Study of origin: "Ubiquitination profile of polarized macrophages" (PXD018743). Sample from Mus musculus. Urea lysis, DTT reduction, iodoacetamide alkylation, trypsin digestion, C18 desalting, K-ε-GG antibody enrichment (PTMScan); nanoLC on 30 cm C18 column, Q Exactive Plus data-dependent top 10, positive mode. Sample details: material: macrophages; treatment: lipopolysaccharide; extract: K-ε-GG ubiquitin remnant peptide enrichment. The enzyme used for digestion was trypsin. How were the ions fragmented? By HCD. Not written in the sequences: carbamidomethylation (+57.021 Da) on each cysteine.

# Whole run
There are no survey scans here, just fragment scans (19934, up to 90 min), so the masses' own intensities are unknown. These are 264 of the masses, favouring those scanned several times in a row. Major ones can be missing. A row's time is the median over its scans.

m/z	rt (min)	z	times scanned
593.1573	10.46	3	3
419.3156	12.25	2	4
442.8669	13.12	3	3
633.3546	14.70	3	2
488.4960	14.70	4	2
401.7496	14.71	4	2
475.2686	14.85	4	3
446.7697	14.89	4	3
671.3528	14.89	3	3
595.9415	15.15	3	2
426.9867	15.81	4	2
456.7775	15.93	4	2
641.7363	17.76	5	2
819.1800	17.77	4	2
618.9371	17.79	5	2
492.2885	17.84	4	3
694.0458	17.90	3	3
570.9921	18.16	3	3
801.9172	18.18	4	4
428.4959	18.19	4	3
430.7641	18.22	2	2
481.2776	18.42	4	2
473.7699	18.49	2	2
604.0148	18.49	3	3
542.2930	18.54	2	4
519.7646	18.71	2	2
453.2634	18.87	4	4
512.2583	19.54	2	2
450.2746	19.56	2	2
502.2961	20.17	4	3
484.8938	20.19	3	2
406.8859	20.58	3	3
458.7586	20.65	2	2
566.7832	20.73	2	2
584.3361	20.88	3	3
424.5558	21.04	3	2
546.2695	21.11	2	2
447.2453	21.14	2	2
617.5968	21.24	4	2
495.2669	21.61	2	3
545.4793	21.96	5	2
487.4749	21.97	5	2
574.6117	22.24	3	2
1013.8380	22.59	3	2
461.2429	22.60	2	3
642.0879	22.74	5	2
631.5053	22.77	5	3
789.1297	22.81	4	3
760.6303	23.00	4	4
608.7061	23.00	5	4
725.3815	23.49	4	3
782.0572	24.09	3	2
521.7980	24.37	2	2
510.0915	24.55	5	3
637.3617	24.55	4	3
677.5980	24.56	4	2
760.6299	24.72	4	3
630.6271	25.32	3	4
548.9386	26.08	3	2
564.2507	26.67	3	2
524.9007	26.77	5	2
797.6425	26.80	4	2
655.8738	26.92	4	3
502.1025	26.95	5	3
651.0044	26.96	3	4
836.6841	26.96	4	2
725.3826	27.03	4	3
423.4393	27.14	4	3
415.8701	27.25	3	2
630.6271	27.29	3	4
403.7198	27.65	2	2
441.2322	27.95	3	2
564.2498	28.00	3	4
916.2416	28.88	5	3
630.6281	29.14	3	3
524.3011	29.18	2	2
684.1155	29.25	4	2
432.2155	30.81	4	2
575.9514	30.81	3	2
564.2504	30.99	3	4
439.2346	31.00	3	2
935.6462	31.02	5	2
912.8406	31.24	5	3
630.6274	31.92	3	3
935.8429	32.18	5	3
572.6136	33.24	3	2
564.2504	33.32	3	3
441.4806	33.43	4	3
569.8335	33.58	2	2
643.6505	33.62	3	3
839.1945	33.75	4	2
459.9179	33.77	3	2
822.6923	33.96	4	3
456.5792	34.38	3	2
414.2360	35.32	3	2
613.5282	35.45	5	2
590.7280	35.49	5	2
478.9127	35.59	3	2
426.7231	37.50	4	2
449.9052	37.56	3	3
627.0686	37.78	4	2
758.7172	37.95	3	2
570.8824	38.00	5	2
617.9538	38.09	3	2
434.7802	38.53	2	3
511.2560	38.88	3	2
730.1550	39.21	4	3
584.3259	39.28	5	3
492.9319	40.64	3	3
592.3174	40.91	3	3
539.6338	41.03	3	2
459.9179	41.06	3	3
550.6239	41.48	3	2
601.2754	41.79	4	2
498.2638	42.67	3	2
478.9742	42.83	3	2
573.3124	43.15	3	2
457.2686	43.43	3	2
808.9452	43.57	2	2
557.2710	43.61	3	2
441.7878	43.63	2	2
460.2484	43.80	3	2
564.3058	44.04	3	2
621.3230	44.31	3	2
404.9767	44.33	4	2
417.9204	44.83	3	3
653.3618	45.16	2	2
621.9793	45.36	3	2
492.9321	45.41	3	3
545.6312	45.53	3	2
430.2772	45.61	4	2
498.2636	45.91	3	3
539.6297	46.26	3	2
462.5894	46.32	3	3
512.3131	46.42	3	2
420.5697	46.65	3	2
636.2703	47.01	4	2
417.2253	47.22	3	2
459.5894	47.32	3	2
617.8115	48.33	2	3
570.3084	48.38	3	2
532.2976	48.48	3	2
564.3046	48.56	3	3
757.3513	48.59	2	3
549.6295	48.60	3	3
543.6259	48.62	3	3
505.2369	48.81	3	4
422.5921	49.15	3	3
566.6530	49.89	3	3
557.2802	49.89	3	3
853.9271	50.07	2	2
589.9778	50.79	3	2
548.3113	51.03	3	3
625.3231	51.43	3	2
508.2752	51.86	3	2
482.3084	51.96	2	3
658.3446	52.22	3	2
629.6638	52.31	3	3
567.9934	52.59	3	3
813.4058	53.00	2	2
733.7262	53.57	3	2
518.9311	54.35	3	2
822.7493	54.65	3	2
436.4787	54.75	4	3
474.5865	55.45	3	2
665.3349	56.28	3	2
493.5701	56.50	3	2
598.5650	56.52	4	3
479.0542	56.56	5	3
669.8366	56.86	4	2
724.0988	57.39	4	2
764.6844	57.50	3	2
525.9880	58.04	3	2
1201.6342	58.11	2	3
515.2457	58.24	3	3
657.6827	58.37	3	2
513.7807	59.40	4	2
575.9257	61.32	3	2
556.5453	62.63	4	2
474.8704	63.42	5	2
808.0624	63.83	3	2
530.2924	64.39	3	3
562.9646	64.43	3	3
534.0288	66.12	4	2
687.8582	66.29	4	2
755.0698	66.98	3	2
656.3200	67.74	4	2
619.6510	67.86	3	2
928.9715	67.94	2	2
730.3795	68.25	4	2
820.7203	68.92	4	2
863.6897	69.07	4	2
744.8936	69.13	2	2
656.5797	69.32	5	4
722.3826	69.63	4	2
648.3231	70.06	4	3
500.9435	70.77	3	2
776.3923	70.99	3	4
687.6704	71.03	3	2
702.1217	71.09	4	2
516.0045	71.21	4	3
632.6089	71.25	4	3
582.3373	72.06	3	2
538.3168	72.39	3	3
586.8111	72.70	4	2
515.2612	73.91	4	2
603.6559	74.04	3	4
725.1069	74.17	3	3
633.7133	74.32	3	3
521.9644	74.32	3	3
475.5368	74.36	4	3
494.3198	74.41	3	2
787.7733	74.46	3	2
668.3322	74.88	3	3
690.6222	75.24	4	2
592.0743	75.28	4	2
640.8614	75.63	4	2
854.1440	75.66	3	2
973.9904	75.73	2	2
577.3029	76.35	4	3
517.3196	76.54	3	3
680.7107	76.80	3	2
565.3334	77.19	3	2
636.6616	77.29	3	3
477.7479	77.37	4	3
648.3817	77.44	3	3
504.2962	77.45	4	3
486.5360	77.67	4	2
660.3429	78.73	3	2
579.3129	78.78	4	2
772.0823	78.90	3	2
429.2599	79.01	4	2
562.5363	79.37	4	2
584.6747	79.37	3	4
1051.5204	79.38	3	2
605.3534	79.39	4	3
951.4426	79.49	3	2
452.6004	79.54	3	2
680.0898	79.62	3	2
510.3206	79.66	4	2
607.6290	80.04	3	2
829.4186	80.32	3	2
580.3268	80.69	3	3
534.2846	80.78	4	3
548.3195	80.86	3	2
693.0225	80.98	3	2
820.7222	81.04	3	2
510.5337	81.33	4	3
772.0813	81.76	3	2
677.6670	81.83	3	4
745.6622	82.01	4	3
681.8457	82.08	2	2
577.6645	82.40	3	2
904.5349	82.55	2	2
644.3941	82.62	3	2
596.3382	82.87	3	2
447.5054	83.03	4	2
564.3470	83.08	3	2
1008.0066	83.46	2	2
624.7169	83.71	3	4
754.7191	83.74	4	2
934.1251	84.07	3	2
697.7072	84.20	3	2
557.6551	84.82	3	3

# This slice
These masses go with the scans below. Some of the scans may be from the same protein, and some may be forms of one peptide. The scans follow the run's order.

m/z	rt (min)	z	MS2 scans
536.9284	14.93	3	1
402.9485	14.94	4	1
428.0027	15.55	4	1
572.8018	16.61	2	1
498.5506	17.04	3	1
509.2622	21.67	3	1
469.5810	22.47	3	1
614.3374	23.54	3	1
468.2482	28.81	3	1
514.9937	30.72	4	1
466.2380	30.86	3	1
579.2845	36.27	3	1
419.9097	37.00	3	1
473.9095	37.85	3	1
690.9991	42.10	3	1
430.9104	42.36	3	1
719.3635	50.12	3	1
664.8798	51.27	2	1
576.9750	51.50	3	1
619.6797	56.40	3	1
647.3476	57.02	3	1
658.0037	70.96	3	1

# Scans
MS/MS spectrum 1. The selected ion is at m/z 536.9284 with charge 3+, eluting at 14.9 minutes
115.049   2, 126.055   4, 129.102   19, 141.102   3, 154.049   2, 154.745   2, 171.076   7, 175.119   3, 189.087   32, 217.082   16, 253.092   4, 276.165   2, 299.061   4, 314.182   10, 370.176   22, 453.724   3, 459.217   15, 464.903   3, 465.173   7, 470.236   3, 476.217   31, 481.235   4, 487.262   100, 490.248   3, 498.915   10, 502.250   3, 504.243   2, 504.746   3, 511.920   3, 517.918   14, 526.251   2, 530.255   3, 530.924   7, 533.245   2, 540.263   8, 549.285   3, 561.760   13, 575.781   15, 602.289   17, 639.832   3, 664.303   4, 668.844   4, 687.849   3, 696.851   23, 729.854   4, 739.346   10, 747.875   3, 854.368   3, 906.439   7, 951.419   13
Marked peaks: 175.119 = y1 +R; 276.165 = y2 +T; 487.262 = y4 +PN; 602.289 = y5 +D; 739.346 = y6 +H; 370.176 = y6++; 854.368 = y7 +D; 951.419 = y8 +P; 476.217 = y8++; 540.263 = y9++ +K; 575.781 = y10++ +A; 696.851 = y11++ +K(gg); 464.903 = y11+++; 217.082 = b2 +SE; 459.217 = b3 +K(gg); 530.255 = b4 +A; 504.243 = b8++; 561.760 = b9++ +D; 470.236 = y4-NH3; 687.849 = y11-H2O++; 189.087 = a2; 530.924 = precursor-H2O+++; 253.092 = DH internal; 314.182 = K(gg)A internal; 465.173 = PDHD internal; 504.746 = b8++ iso1
ID: SEK(gg)AKPDHDPNTR, probability 99%
From: 5'-3' exoribonuclease 1 (Xrn1, P97789)

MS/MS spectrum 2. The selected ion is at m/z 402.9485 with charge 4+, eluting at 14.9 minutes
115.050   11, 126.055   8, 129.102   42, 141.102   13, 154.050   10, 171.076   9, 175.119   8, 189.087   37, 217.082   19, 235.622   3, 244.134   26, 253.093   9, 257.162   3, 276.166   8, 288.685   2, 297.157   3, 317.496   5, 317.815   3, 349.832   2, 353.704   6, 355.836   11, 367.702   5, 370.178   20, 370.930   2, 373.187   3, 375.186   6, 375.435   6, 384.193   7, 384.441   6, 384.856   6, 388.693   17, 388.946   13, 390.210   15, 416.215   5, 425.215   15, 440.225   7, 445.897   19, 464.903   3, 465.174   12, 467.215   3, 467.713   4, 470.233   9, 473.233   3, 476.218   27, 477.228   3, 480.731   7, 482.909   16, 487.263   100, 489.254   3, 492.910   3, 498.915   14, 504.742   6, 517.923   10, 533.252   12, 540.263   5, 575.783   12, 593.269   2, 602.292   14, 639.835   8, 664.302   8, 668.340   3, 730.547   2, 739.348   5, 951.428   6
Same neutral mass as scan 1, in a different charge state and at about the same time. The peaks in common include that scan's y5, y6, y6++, y8, y8++, y9++, y10++ and y11+++.
Marked peaks: 175.119 = y1 +R; 276.166 = y2 +T; 390.210 = y3 +N; 487.263 = y4 +P; 244.134 = y4++; 602.292 = y5 +D; 739.348 = y6 +H; 370.178 = y6++; 951.428 = y8 +PD; 476.218 = y8++; 317.815 = y8+++; 540.263 = y9++ +K; 575.783 = y10++ +A; 384.193 = y10+++; 464.903 = y11+++ +K(gg); 217.082 = b2 +SE; 373.187 = y3-NH3; 470.233 = y4-NH3; 235.622 = y4-NH3++; 467.215 = y8-H2O++; 189.087 = a2; 253.093 = DH internal; 465.174 = PDHD internal
ID: SEK(gg)AKPDHDPNTR, probability 90%; alternatively SEKAK(gg)PDHDPNTR, probability 5%
The peaks do not settle the modification site.
From: 5'-3' exoribonuclease 1 (Xrn1, P97789)

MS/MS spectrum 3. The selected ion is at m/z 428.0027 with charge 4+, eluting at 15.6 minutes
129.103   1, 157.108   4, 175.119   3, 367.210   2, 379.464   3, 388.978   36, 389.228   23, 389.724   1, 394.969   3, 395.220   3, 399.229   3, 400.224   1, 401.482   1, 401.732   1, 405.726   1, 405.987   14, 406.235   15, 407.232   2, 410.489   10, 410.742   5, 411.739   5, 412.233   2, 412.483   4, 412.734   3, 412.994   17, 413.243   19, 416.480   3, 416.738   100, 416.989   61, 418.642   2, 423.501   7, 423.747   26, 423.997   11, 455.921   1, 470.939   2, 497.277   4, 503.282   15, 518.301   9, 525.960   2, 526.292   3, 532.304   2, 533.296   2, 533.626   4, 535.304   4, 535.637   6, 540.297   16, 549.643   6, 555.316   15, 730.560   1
Marked peaks: -
ID: no peptide assigned

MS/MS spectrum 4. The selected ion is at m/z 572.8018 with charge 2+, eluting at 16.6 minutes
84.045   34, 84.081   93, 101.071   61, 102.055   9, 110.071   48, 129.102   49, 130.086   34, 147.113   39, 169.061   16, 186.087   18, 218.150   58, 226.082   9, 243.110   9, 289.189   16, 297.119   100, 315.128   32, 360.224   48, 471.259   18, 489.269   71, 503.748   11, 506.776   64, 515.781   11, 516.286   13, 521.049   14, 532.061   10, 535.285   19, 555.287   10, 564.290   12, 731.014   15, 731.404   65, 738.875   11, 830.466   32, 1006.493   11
Marked peaks: 147.113 = y1 +K; 218.150 = y2 +A; 289.189 = y3 +A; 360.224 = y4 +A; 489.269 = y5 +E; 731.404 = y6 +K(gg); 830.466 = y7 +V; 315.128 = b3 +EGQ; 129.102 = y1-H2O; 130.086 = y1-NH3; 471.259 = y5-H2O; 169.061 = b2-H2O; 297.119 = b3-H2O; 102.055 = a1; 564.290 = precursor-NH3++; 186.087 = GQ internal; 84.045 = imm E-H2O; 84.081 = imm K-NH3; 101.071 = imm Q
ID: EGQVK(gg)EAAAK, probability 99%
From: AH receptor-interacting protein (Aip, O08915)

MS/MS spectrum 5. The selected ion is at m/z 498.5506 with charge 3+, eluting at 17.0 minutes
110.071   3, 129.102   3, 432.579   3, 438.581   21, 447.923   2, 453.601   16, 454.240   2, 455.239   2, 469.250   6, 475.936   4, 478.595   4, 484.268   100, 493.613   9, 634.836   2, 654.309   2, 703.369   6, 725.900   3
Marked peaks: -
ID: none found

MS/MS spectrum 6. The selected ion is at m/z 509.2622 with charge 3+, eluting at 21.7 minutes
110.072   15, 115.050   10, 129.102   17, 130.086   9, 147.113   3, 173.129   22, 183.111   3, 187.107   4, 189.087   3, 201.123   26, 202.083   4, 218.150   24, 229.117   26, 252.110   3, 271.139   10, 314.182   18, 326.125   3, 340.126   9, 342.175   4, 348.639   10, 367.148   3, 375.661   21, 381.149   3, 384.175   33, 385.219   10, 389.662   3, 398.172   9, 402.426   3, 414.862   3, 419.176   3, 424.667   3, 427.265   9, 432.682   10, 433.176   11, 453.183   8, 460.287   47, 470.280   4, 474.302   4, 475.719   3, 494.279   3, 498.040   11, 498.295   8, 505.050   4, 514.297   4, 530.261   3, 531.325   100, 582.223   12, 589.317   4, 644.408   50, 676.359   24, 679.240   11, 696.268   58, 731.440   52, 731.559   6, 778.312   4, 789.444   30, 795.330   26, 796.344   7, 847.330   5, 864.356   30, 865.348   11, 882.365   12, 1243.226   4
Marked peaks: 147.113 = y1 +K; 218.150 = y2 +A; 460.287 = y3 +K(gg); 531.325 = y4 +A; 644.408 = y5 +L; 731.440 = y6 +S; 202.083 = b2 +SN; 453.183 = b4 +NH; 582.223 = b5 +E; 696.268 = b6 +N; 348.639 = b6++; 795.330 = b7 +V; 398.172 = b7++; 882.365 = b8 +S; 129.102 = y1-H2O; 130.086 = y1-NH3; 201.123 = y2-NH3; 514.297 = y4-NH3; 679.240 = b6-NH3; 340.126 = b6-NH3++; 778.312 = b7-NH3; 389.662 = b7-NH3++; 864.356 = b8-H2O; 865.348 = b8-NH3; 432.682 = b8-H2O++; 433.176 = b8-NH3++; 187.107 = VS internal; 252.110 = NH internal; 314.182 = AK(gg) internal; 381.149 = NHE internal; 385.219 = AK(gg)A internal; 427.265 = LAK(gg) internal; 110.072 = imm H
ID: SNNHENVSLAK(gg)AK, probability 99%
From: YTH domain-containing protein 1 (Ythdc1, E9Q5K9)

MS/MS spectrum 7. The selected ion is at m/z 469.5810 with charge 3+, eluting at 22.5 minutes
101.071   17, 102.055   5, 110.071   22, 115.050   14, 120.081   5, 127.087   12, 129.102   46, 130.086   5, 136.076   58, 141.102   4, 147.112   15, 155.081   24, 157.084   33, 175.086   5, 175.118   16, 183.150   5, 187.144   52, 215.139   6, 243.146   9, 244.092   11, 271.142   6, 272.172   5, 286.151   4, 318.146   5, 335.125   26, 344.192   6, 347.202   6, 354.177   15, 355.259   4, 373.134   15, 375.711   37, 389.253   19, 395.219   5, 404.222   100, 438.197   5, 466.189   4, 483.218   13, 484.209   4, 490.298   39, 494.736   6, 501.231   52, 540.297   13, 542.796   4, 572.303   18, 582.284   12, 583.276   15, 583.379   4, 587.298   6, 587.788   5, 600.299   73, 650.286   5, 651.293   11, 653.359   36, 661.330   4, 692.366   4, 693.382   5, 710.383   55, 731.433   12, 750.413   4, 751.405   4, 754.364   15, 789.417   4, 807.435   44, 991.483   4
Marked peaks: 147.112 = y1 +K; 389.253 = y2 +K(gg); 490.298 = y3 +T; 653.359 = y4 +Y; 710.383 = y5 +G; 807.435 = y6 +P; 404.222 = y6++; 243.146 = b2 +KN; 501.231 = b4 +EE; 600.299 = b5 +V; 129.102 = y1-H2O; 130.086 = y1-NH3; 692.366 = y5-H2O; 395.219 = y6-H2O++; 354.177 = b3-H2O; 483.218 = b4-H2O; 484.209 = b4-NH3; 582.284 = b5-H2O; 583.276 = b5-NH3; 344.192 = a3; 572.303 = a5; 127.087 = PG-CO internal; 155.081 = PG internal; 244.092 = NE internal; 318.146 = PGY internal; 373.134 = NEE internal; 661.330 = PGYTK(gg) internal; 102.055 = imm E; 136.076 = imm Y
ID: KNEEVPGYTK(gg)K, probability 99%
From: 5'-3' exoribonuclease 1 (Xrn1, P97789)

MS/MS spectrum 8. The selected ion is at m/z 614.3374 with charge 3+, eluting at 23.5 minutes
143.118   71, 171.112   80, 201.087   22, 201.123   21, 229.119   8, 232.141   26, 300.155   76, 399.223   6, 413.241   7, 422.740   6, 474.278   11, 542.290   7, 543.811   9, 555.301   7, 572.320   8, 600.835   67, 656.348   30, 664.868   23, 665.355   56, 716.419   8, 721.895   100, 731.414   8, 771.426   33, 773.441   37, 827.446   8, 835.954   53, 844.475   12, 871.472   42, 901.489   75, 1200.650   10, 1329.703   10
Marked peaks: -
ID: no peptide assigned

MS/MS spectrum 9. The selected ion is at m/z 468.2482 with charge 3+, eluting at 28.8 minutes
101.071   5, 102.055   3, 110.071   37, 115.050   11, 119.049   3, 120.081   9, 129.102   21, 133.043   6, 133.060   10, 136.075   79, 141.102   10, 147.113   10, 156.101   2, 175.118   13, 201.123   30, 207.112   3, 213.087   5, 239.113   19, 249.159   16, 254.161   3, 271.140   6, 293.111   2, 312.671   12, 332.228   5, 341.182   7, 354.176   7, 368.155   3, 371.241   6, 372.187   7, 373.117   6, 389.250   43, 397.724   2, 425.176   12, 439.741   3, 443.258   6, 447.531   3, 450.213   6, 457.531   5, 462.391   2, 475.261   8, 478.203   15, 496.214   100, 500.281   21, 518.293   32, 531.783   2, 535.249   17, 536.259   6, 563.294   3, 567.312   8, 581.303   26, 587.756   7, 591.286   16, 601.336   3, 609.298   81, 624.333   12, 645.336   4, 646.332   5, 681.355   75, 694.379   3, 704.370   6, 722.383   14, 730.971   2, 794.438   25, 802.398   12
Marked peaks: 147.113 = y1 +K; 389.250 = y2 +K(gg); 518.293 = y3 +E; 681.355 = y4 +Y; 341.182 = y4++; 794.438 = y5 +L; 397.724 = y5++; 239.113 = b2 +HT; 368.155 = b3 +E; 425.176 = b4 +G; 496.214 = b5 +A; 609.298 = b6 +I; 722.383 = b7 +L; 129.102 = y1-H2O; 371.241 = y2-H2O; 500.281 = y3-H2O; 624.333 = y10-H2O++; 478.203 = b5-H2O; 591.286 = b6-H2O; 704.370 = b7-H2O; 581.303 = a6; 293.111 = YE internal; 354.176 = EK(gg)-H2O internal; 372.187 = EK(gg) internal; 535.249 = YEK(gg) internal; 102.055 = imm E; 110.071 = imm H; 136.075 = imm Y
ID: HTEGAILYEK(gg)K, probability 99%
From: SH2 domain-containing protein 3C (Sh2d3c, Q9QZS8)

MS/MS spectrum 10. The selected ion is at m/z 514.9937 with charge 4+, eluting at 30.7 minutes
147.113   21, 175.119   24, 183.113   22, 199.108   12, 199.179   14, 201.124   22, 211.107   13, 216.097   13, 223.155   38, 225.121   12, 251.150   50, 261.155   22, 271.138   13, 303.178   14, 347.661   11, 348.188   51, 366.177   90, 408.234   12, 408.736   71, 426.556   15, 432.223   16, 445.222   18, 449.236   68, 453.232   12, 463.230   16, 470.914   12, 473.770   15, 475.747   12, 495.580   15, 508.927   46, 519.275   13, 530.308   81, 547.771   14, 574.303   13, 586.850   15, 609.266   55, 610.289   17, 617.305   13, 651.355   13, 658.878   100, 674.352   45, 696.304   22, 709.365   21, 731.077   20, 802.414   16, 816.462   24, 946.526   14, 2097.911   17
Marked peaks: 147.113 = y1 +K; 261.155 = y3 +GG; 348.188 = y4 +S; 449.236 = y5 +T; 225.121 = y5++; 609.266 = y6 +C; 696.304 = y7 +S; 251.150 = b2 +HL; 366.177 = b3 +D; 463.230 = b4 +P; 709.365 = b6 +FV; 445.222 = b4-H2O; 223.155 = a2
ID: HLDPFVHSK(gg)DASCTSGGK, probability 99%
From: 1-phosphatidylinositol 3-phosphate 5-kinase (Pikfyve, Q9Z1T6)

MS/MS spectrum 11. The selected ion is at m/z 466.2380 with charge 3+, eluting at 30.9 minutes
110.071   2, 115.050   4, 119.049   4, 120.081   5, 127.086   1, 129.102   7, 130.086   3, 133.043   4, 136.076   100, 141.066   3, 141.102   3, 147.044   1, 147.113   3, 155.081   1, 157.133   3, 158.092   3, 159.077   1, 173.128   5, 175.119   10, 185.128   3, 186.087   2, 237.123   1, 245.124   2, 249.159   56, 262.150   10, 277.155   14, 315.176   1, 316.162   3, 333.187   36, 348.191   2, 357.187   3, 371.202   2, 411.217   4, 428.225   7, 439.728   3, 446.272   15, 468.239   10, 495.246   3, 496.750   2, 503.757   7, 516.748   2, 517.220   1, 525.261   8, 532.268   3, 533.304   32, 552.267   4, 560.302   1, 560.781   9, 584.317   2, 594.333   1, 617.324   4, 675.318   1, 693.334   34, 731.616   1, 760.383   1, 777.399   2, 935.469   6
Marked peaks: 175.119 = y1 +R; 262.150 = y2 +S; 333.187 = y3 +A; 446.272 = y4 +I; 533.304 = y5 +S; 693.334 = y6 +C; 935.469 = y7 +K(gg); 468.239 = y7++; 525.261 = y8++ +N; 560.781 = y9++ +A; 617.324 = y10++ +L; 277.155 = b2 +YL; 348.191 = b3 +A; 158.092 = y1-NH3; 245.124 = y2-NH3; 315.176 = y3-H2O; 316.162 = y3-NH3; 675.318 = y6-H2O; 516.748 = y8-NH3++; 552.267 = y9-NH3++; 249.159 = a2; 141.066 = AS-H2O internal; 157.133 = LA-CO internal; 159.077 = AS internal; 185.128 = LA internal; 186.087 = AN internal; 357.187 = NK(gg) internal; 428.225 = ANK(gg) internal; 517.220 = NK(gg)C internal; 133.043 = imm C(cam); 136.076 = imm Y
ID: YLANK(gg)CSIASR, probability 99%
From: Nucleolar protein 56 (Nop56, Q9D6Z1)

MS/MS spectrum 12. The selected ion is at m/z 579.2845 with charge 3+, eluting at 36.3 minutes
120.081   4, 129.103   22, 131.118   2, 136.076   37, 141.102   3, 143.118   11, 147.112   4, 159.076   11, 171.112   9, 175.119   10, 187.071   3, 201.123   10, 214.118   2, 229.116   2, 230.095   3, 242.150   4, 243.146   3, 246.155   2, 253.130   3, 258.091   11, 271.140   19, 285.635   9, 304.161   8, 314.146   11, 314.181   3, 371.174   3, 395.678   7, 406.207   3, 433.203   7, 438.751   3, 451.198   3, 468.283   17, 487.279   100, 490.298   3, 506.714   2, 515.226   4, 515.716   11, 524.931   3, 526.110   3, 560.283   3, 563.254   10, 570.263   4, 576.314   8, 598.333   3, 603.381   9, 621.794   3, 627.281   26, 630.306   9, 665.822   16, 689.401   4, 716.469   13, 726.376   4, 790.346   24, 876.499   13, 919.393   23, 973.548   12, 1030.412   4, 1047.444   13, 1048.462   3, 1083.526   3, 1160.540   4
Marked peaks: 175.119 = y1 +R; 304.161 = y2 +E; 433.203 = y3 +E; 570.263 = y4 +H; 285.635 = y4++; 627.281 = y5 +G; 314.146 = y5++; 790.346 = y6 +Y; 395.678 = y6++; 919.393 = y7 +E; 1047.444 = y8 +Q; 1160.540 = y9 +L; 630.306 = y10++ +V; 665.822 = y11++ +A; 524.931 = y12+++ +K(gg); 406.207 = b2 +YK(gg); 576.314 = b4 +AV; 689.401 = b5 +L; 451.198 = y7-H2O++; 1030.412 = y8-NH3; 515.226 = y8-H2O++; 515.716 = y8-NH3++; 621.794 = y10-NH3++; 143.118 = AV-CO internal; 171.112 = AV internal; 242.150 = LQ internal; 314.181 = K(gg)A internal; 136.076 = imm Y
ID: YK(gg)AVLQEYGHEER, probability 99%
From: E3 ubiquitin-protein ligase TRIM32 (Trim32, Q8CH72)

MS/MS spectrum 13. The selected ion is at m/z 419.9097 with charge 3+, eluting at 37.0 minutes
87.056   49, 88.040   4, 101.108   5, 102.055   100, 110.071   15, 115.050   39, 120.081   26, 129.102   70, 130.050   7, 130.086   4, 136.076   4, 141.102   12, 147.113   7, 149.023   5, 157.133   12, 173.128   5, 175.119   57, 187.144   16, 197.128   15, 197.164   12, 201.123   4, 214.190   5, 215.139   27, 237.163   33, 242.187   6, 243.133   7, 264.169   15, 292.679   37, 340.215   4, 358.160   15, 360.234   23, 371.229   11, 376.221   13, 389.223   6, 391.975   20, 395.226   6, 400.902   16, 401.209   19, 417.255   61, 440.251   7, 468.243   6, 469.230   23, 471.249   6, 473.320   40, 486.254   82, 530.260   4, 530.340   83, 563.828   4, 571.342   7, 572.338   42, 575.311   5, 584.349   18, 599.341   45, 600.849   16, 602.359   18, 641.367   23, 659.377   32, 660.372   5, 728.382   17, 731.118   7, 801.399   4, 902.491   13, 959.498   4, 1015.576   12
Marked peaks: 175.119 = y1 +R; 417.255 = y2 +K(gg); 530.340 = y3 +L; 659.377 = y4 +E; 242.187 = b2 +KL; 371.229 = b3 +E; 486.254 = b4 +D; 599.341 = b5 +L; 728.382 = b6 +E; 641.367 = y4-H2O; 468.243 = b4-H2O; 469.230 = b4-NH3; 101.108 = a1; 214.190 = a2; 571.342 = a5; 358.160 = LED internal; 88.040 = imm D; 102.055 = imm E
ID: KLEDLELK(gg)R, probability 99%
From: Serine/threonine-protein phosphatase 2A 56 kDa regulatory subunit epsilon isoform (Ppp2r5e, Q61151)

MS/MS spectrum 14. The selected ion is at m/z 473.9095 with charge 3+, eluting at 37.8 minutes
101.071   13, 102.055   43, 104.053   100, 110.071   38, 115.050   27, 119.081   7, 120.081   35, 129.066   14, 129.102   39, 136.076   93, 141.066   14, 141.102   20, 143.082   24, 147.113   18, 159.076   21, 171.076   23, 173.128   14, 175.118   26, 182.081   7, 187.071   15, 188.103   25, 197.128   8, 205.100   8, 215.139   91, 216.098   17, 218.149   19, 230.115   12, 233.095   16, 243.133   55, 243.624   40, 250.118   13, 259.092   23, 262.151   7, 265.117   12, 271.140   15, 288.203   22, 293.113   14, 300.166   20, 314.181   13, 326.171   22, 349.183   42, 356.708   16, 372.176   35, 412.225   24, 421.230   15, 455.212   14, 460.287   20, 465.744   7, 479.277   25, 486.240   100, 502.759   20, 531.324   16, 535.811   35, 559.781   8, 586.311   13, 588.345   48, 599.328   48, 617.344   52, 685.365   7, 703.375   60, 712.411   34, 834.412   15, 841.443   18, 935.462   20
Marked peaks: 147.113 = y1 +K; 218.149 = y2 +A; 460.287 = y3 +K(gg); 531.324 = y4 +A; 588.345 = y5 +G; 703.375 = y6 +D; 834.412 = y7 +M; 935.462 = y8 +T; 243.133 = b2 +LE; 372.176 = b3 +E; 586.311 = b5 +IT; 129.102 = y1-H2O; 685.365 = y6-H2O; 215.139 = a2; 102.055 = imm E; 104.053 = imm M
ID: LEEITMDGAK(gg)AK, probability 99%
From: Nucleolar protein 56 (Nop56, Q9D6Z1)

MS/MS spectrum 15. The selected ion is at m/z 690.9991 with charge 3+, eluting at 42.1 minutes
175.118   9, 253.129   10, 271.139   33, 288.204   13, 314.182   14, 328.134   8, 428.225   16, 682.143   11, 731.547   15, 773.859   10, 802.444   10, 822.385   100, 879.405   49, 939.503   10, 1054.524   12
Marked peaks: 175.118 = y1 +R; 288.204 = y2 +I; 802.444 = y7; 939.503 = y8 +H; 1054.524 = y9 +D; 773.859 = y13++; 822.385 = y14++ +P; 879.405 = y15++ +N; 314.182 = b2 +AK(gg); 428.225 = b3 +N
ID: AK(gg)NPYEEADHNSLAEIR, probability 99%
From: Alpha-1,6-mannosylglycoprotein 6-beta-N-acetylglucosaminyltransferase A (Mgat5, Q8R4G6)

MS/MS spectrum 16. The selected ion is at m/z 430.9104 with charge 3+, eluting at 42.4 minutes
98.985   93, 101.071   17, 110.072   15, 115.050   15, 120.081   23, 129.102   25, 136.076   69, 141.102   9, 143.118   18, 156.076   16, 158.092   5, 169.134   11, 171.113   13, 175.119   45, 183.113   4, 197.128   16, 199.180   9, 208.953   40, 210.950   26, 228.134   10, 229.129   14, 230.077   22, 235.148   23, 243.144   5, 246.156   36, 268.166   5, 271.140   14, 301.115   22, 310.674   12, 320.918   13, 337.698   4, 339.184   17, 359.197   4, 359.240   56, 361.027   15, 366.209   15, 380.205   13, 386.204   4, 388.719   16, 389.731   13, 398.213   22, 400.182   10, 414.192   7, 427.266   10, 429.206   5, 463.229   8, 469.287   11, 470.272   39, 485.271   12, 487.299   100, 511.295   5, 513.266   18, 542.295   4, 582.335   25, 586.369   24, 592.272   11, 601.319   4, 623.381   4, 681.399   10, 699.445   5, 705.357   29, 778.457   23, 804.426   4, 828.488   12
Marked peaks: 175.119 = y1 +R; 246.156 = y2 +A; 359.240 = y3 +I; 487.299 = y4 +Q; 586.369 = y5 +V; 699.445 = y6 +L; 828.488 = y7 +E; 463.229 = b3 +YGK(gg); 592.272 = b4 +E; 705.357 = b5 +L; 804.426 = b6 +V; 158.092 = y1-NH3; 229.129 = y2-NH3; 469.287 = y4-H2O; 470.272 = y4-NH3; 429.206 = GK(gg)E internal; 485.271 = K(gg)EL internal; 542.295 = GK(gg)EL internal; 101.071 = imm Q; 136.076 = imm Y
ID: YGK(gg)ELVQIAR, probability 99%
From: Proline-serine-threonine phosphatase-interacting protein 1 (Pstpip1, P97814)

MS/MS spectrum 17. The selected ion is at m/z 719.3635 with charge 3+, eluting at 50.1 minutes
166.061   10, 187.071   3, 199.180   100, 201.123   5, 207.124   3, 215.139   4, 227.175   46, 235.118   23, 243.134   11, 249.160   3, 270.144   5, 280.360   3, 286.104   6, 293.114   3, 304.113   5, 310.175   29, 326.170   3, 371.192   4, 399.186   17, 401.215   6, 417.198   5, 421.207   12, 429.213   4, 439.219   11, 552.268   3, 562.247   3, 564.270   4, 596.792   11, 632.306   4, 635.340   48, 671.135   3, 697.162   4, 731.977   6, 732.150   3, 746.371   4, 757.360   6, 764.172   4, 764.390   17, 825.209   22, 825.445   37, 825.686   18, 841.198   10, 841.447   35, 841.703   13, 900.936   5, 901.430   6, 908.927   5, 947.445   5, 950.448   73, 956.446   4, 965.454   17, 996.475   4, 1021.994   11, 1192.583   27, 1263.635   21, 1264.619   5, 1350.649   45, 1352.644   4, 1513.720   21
Marked peaks: 310.175 = y2 +YK; 439.219 = y3 +E; 635.340 = y5 +PV; 764.390 = y6 +E; 950.448 = y8 +GE; 1192.583 = y9 +K(gg); 596.792 = y9++; 632.306 = y10++ +A; 1350.649 = y11 +S; 1513.720 = y12 +Y; 757.360 = y12++; 900.936 = y15++ +SSL; 965.454 = y16++ +E; 1021.994 = y17++ +L; 227.175 = b2 +IL; 1263.635 = b11; 421.207 = y3-H2O; 746.371 = y6-H2O; 956.446 = y16-H2O++; 996.475 = b17-H2O++; 199.180 = a2; 187.071 = GE internal; 201.123 = SL internal; 215.139 = LE-CO internal; 243.134 = LE internal; 286.104 = ESS-H2O internal; 293.114 = EY internal; 304.113 = ESS internal; 326.170 = EPV internal; 401.215 = SAK(gg) internal; 417.198 = LESS internal
ID: ILESSLYSAK(gg)GEEPVEYK, probability 99%
From: Integrin alpha-5 (Itga5, P11688)

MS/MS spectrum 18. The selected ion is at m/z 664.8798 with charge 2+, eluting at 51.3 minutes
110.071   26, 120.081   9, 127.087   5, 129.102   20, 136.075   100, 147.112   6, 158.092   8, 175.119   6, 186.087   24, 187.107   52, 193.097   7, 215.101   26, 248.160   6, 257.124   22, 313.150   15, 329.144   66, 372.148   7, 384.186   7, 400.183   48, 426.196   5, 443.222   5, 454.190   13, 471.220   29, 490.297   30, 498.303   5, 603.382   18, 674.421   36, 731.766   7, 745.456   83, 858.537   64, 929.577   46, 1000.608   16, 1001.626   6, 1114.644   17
Marked peaks: 147.112 = y1 +K; 248.160 = y2 +T; 490.297 = y3 +K(gg); 603.382 = y4 +I; 674.421 = y5 +A; 745.456 = y6 +A; 858.537 = y7 +I; 929.577 = y8 +A; 1000.608 = y9 +A; 1114.644 = y10 +N; 215.101 = b2 +DV; 329.144 = b3 +N; 400.183 = b4 +A; 471.220 = b5 +A; 129.102 = y1-H2O; 454.190 = b5-NH3; 187.107 = a2; 443.222 = a5; 158.092 = NA-CO internal; 186.087 = NA internal; 257.124 = NAA internal; 498.303 = AAIK(gg) internal
ID: DVNAAIAAIK(gg)TK, probability 99%
From: Tubulin alpha-4A chain (Tuba4a, P68368)

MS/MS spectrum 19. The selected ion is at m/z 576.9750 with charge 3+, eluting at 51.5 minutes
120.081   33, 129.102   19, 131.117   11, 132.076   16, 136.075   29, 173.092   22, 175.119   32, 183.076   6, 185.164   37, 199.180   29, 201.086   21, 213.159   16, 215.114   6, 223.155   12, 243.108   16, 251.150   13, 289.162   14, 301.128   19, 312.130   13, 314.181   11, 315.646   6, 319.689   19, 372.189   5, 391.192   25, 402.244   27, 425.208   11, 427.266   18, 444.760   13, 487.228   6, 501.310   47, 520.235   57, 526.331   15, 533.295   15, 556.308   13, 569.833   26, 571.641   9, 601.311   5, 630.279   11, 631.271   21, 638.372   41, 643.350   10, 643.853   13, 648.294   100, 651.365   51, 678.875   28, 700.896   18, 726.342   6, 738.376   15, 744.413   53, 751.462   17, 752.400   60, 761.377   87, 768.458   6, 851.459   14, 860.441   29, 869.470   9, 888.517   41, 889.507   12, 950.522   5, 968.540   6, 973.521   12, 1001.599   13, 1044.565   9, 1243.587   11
Marked peaks: 175.119 = y1 +R; 391.192 = y3 +SE; 520.235 = y4 +E; 648.294 = y5 +Q; 761.377 = y6 +I; 860.441 = y7 +V; 973.521 = y8 +L; 1044.565 = y9 +A; 643.853 = y10++ +K(gg); 201.086 = b2 +EA; 869.470 = b7; 968.540 = b8 +V; 630.279 = y5-H2O; 631.271 = y5-NH3; 315.646 = y5-H2O++; 372.189 = y6-H2O++; 183.076 = b2-H2O; 738.376 = b6-H2O; 851.459 = b7-H2O; 950.522 = b8-H2O; 173.092 = a2; 427.266 = K(gg)AL internal; 526.331 = K(gg)ALV internal; 556.308 = ALEK(gg) internal
ID: EALEK(gg)ALVIQESER, probability 99%
From: Histone-lysine N-methyltransferase EHMT2 (Ehmt2, Q9Z148)

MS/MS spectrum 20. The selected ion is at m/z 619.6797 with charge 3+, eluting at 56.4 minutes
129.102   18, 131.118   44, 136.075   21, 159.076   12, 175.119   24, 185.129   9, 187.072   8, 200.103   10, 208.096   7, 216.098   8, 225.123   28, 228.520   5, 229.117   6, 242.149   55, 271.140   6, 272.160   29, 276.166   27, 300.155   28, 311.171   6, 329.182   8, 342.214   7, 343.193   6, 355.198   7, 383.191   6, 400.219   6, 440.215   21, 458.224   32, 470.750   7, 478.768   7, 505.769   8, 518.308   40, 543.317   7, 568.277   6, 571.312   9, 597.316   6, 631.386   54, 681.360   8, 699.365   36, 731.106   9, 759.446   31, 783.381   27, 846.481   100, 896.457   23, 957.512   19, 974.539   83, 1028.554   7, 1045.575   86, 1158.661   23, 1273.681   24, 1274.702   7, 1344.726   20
Marked peaks: 175.119 = y1 +R; 276.166 = y2 +T; 518.308 = y3 +K(gg); 631.386 = y4 +L; 759.446 = y5 +Q; 846.481 = y6 +S; 974.539 = y7 +Q; 1045.575 = y8 +A; 1158.661 = y9 +I; 1273.681 = y10 +D; 1344.726 = y11 +A; 242.149 = b2 +IQ; 329.182 = b3 +S; 400.219 = b4 +A; 699.365 = b7 +LAD; 957.512 = y7-NH3; 478.768 = y7-H2O++; 1028.554 = y8-NH3; 571.312 = y9-NH3++; 225.123 = b2-NH3; 311.171 = b3-H2O; 383.191 = b4-NH3; 681.360 = b7-H2O; 159.076 = SA internal; 185.129 = AL internal; 187.072 = AD internal; 200.103 = AQ internal; 216.098 = QS internal; 229.117 = DI internal; 272.160 = SAL internal; 300.155 = LAD internal
ID: IQSALADIAQSQLK(gg)TR, probability 99%
From: Mediator of RNA polymerase II transcription subunit 21 (Med21, Q9CQ39)

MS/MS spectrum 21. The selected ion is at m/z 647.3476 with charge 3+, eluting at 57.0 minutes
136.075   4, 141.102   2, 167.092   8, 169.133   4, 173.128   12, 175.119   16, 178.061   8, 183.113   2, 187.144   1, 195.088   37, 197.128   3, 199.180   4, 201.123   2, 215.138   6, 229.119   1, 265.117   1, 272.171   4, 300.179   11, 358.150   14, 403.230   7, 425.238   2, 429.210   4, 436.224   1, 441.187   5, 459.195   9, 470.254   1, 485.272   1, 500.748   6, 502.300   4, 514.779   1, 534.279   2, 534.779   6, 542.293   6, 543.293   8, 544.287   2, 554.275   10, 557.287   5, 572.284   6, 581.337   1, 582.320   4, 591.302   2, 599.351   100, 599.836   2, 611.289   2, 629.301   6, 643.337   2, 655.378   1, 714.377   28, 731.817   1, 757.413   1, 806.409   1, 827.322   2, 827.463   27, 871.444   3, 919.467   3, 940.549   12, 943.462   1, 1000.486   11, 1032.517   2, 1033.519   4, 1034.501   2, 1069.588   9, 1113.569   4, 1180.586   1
Marked peaks: 175.119 = y1 +R; 403.230 = y3 +LD; 502.300 = y4 +V; 599.351 = y5 +P; 300.179 = y5++; 714.377 = y6 +D; 827.463 = y7 +I; 940.549 = y8 +I; 1069.588 = y9 +E; 195.088 = b2 +GH; 358.150 = b3 +Y; 459.195 = b4 +T; 572.284 = b5 +I; 629.301 = b6 +G; 871.444 = b7 +K(gg); 436.224 = b7++; 1000.486 = b8 +E; 500.748 = b8++; 1113.569 = b9 +I; 557.287 = b9++; 485.272 = y4-NH3; 581.337 = y5-H2O; 582.320 = y5-NH3; 441.187 = b4-H2O; 554.275 = b5-H2O; 611.289 = b6-H2O; 167.092 = a2; 544.287 = a5; 169.133 = PV-CO internal; 187.144 = TI-CO internal; 197.128 = PV internal; 201.123 = ID-CO internal; 215.138 = TI internal; 229.119 = ID internal; 265.117 = YT internal; 425.238 = IDPV internal; 429.210 = GK(gg)E internal; 542.293 = IGK(gg)E internal; 136.075 = imm Y
ID: GHYTIGK(gg)EIIDPVLDR, probability 99%
From: Tubulin alpha-4A chain (Tuba4a, P68368)

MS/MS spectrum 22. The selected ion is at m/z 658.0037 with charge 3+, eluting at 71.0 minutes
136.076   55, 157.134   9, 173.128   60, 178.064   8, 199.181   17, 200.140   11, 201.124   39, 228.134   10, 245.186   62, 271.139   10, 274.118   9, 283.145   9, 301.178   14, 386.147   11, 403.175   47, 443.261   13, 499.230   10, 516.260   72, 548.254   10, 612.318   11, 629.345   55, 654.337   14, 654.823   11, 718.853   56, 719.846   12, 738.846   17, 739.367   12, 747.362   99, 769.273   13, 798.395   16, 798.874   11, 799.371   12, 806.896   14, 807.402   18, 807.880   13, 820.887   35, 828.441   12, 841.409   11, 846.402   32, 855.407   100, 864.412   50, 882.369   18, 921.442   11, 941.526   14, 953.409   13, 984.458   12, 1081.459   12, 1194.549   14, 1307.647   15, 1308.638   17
Marked peaks: 245.186 = y2 +LI; 403.175 = b2 +CK(gg); 516.260 = b3 +L; 629.345 = b4 +I; 828.441 = b6 +QA; 941.526 = b7 +I; 1307.647 = b10 +DHN; 654.337 = b10++; 718.853 = b11++ +E; 747.362 = b12++ +G; 820.887 = b13++ +F; 864.412 = b14++ +S; 386.147 = b2-NH3; 499.230 = b3-NH3; 612.318 = b4-NH3; 738.846 = b12-NH3++; 855.407 = b14-H2O++; 173.128 = SL-CO internal; 201.124 = SL internal
ID: CK(gg)LIQAIDHNEGFSLI, probability 99%
From: Probable E3 ubiquitin-protein ligase HERC4 (Herc4, Q6PAV2)

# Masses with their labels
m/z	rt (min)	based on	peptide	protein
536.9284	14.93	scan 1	SEK(gg)AKPDHDPNTR	Xrn1
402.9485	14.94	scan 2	SEK(gg)AKPDHDPNTR (site uncertain)	Xrn1
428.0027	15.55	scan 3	unlabelled	-
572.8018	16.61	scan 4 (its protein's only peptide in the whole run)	EGQVK(gg)EAAAK	Aip (rests on one peptide)
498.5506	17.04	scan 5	unlabelled	-
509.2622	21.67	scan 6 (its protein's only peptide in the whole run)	SNNHENVSLAK(gg)AK	Ythdc1 (rests on one peptide)
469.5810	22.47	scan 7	KNEEVPGYTK(gg)K	Xrn1
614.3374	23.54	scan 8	unlabelled	-
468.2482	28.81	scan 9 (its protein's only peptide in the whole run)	HTEGAILYEK(gg)K	Sh2d3c (rests on one peptide)
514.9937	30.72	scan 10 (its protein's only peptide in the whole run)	HLDPFVHSK(gg)DASCTSGGK	Pikfyve (rests on one peptide)
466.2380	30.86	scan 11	YLANK(gg)CSIASR	Nop56
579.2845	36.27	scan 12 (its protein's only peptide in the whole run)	YK(gg)AVLQEYGHEER	Trim32 (rests on one peptide)
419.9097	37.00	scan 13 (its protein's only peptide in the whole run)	KLEDLELK(gg)R	Ppp2r5e (rests on one peptide)
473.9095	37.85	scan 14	LEEITMDGAK(gg)AK	Nop56
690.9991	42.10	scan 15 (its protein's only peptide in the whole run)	AK(gg)NPYEEADHNSLAEIR	Mgat5 (rests on one peptide)
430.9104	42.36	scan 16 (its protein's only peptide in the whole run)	YGK(gg)ELVQIAR	Pstpip1 (rests on one peptide)
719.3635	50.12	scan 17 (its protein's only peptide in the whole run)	ILESSLYSAK(gg)GEEPVEYK	Itga5 (rests on one peptide)
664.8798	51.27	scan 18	DVNAAIAAIK(gg)TK	Tuba4a
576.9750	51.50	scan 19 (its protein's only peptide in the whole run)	EALEK(gg)ALVIQESER	Ehmt2 (rests on one peptide)
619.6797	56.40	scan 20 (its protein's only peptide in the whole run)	IQSALADIAQSQLK(gg)TR	Med21 (rests on one peptide)
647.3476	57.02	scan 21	GHYTIGK(gg)EIIDPVLDR	Tuba4a
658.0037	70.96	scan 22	CK(gg)LIQAIDHNEGFSLI	Herc4

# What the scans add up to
- Scans 1, 2 and 7: 2 peptides of 5'-3' exoribonuclease 1 (Xrn1, P97789). These scans cover residues 187-199 and 962-972 of its 1719 residues.
- Scans 11 and 14: 2 peptides of Nucleolar protein 56 (Nop56, Q9D6Z1). These scans cover residues 231-242 and 371-381 of its 580 residues.
- Scans 18 and 21: 2 peptides of Tubulin alpha-4A chain (Tuba4a, P68368). These scans cover residues 106-121 and 327-338 of its 448 residues.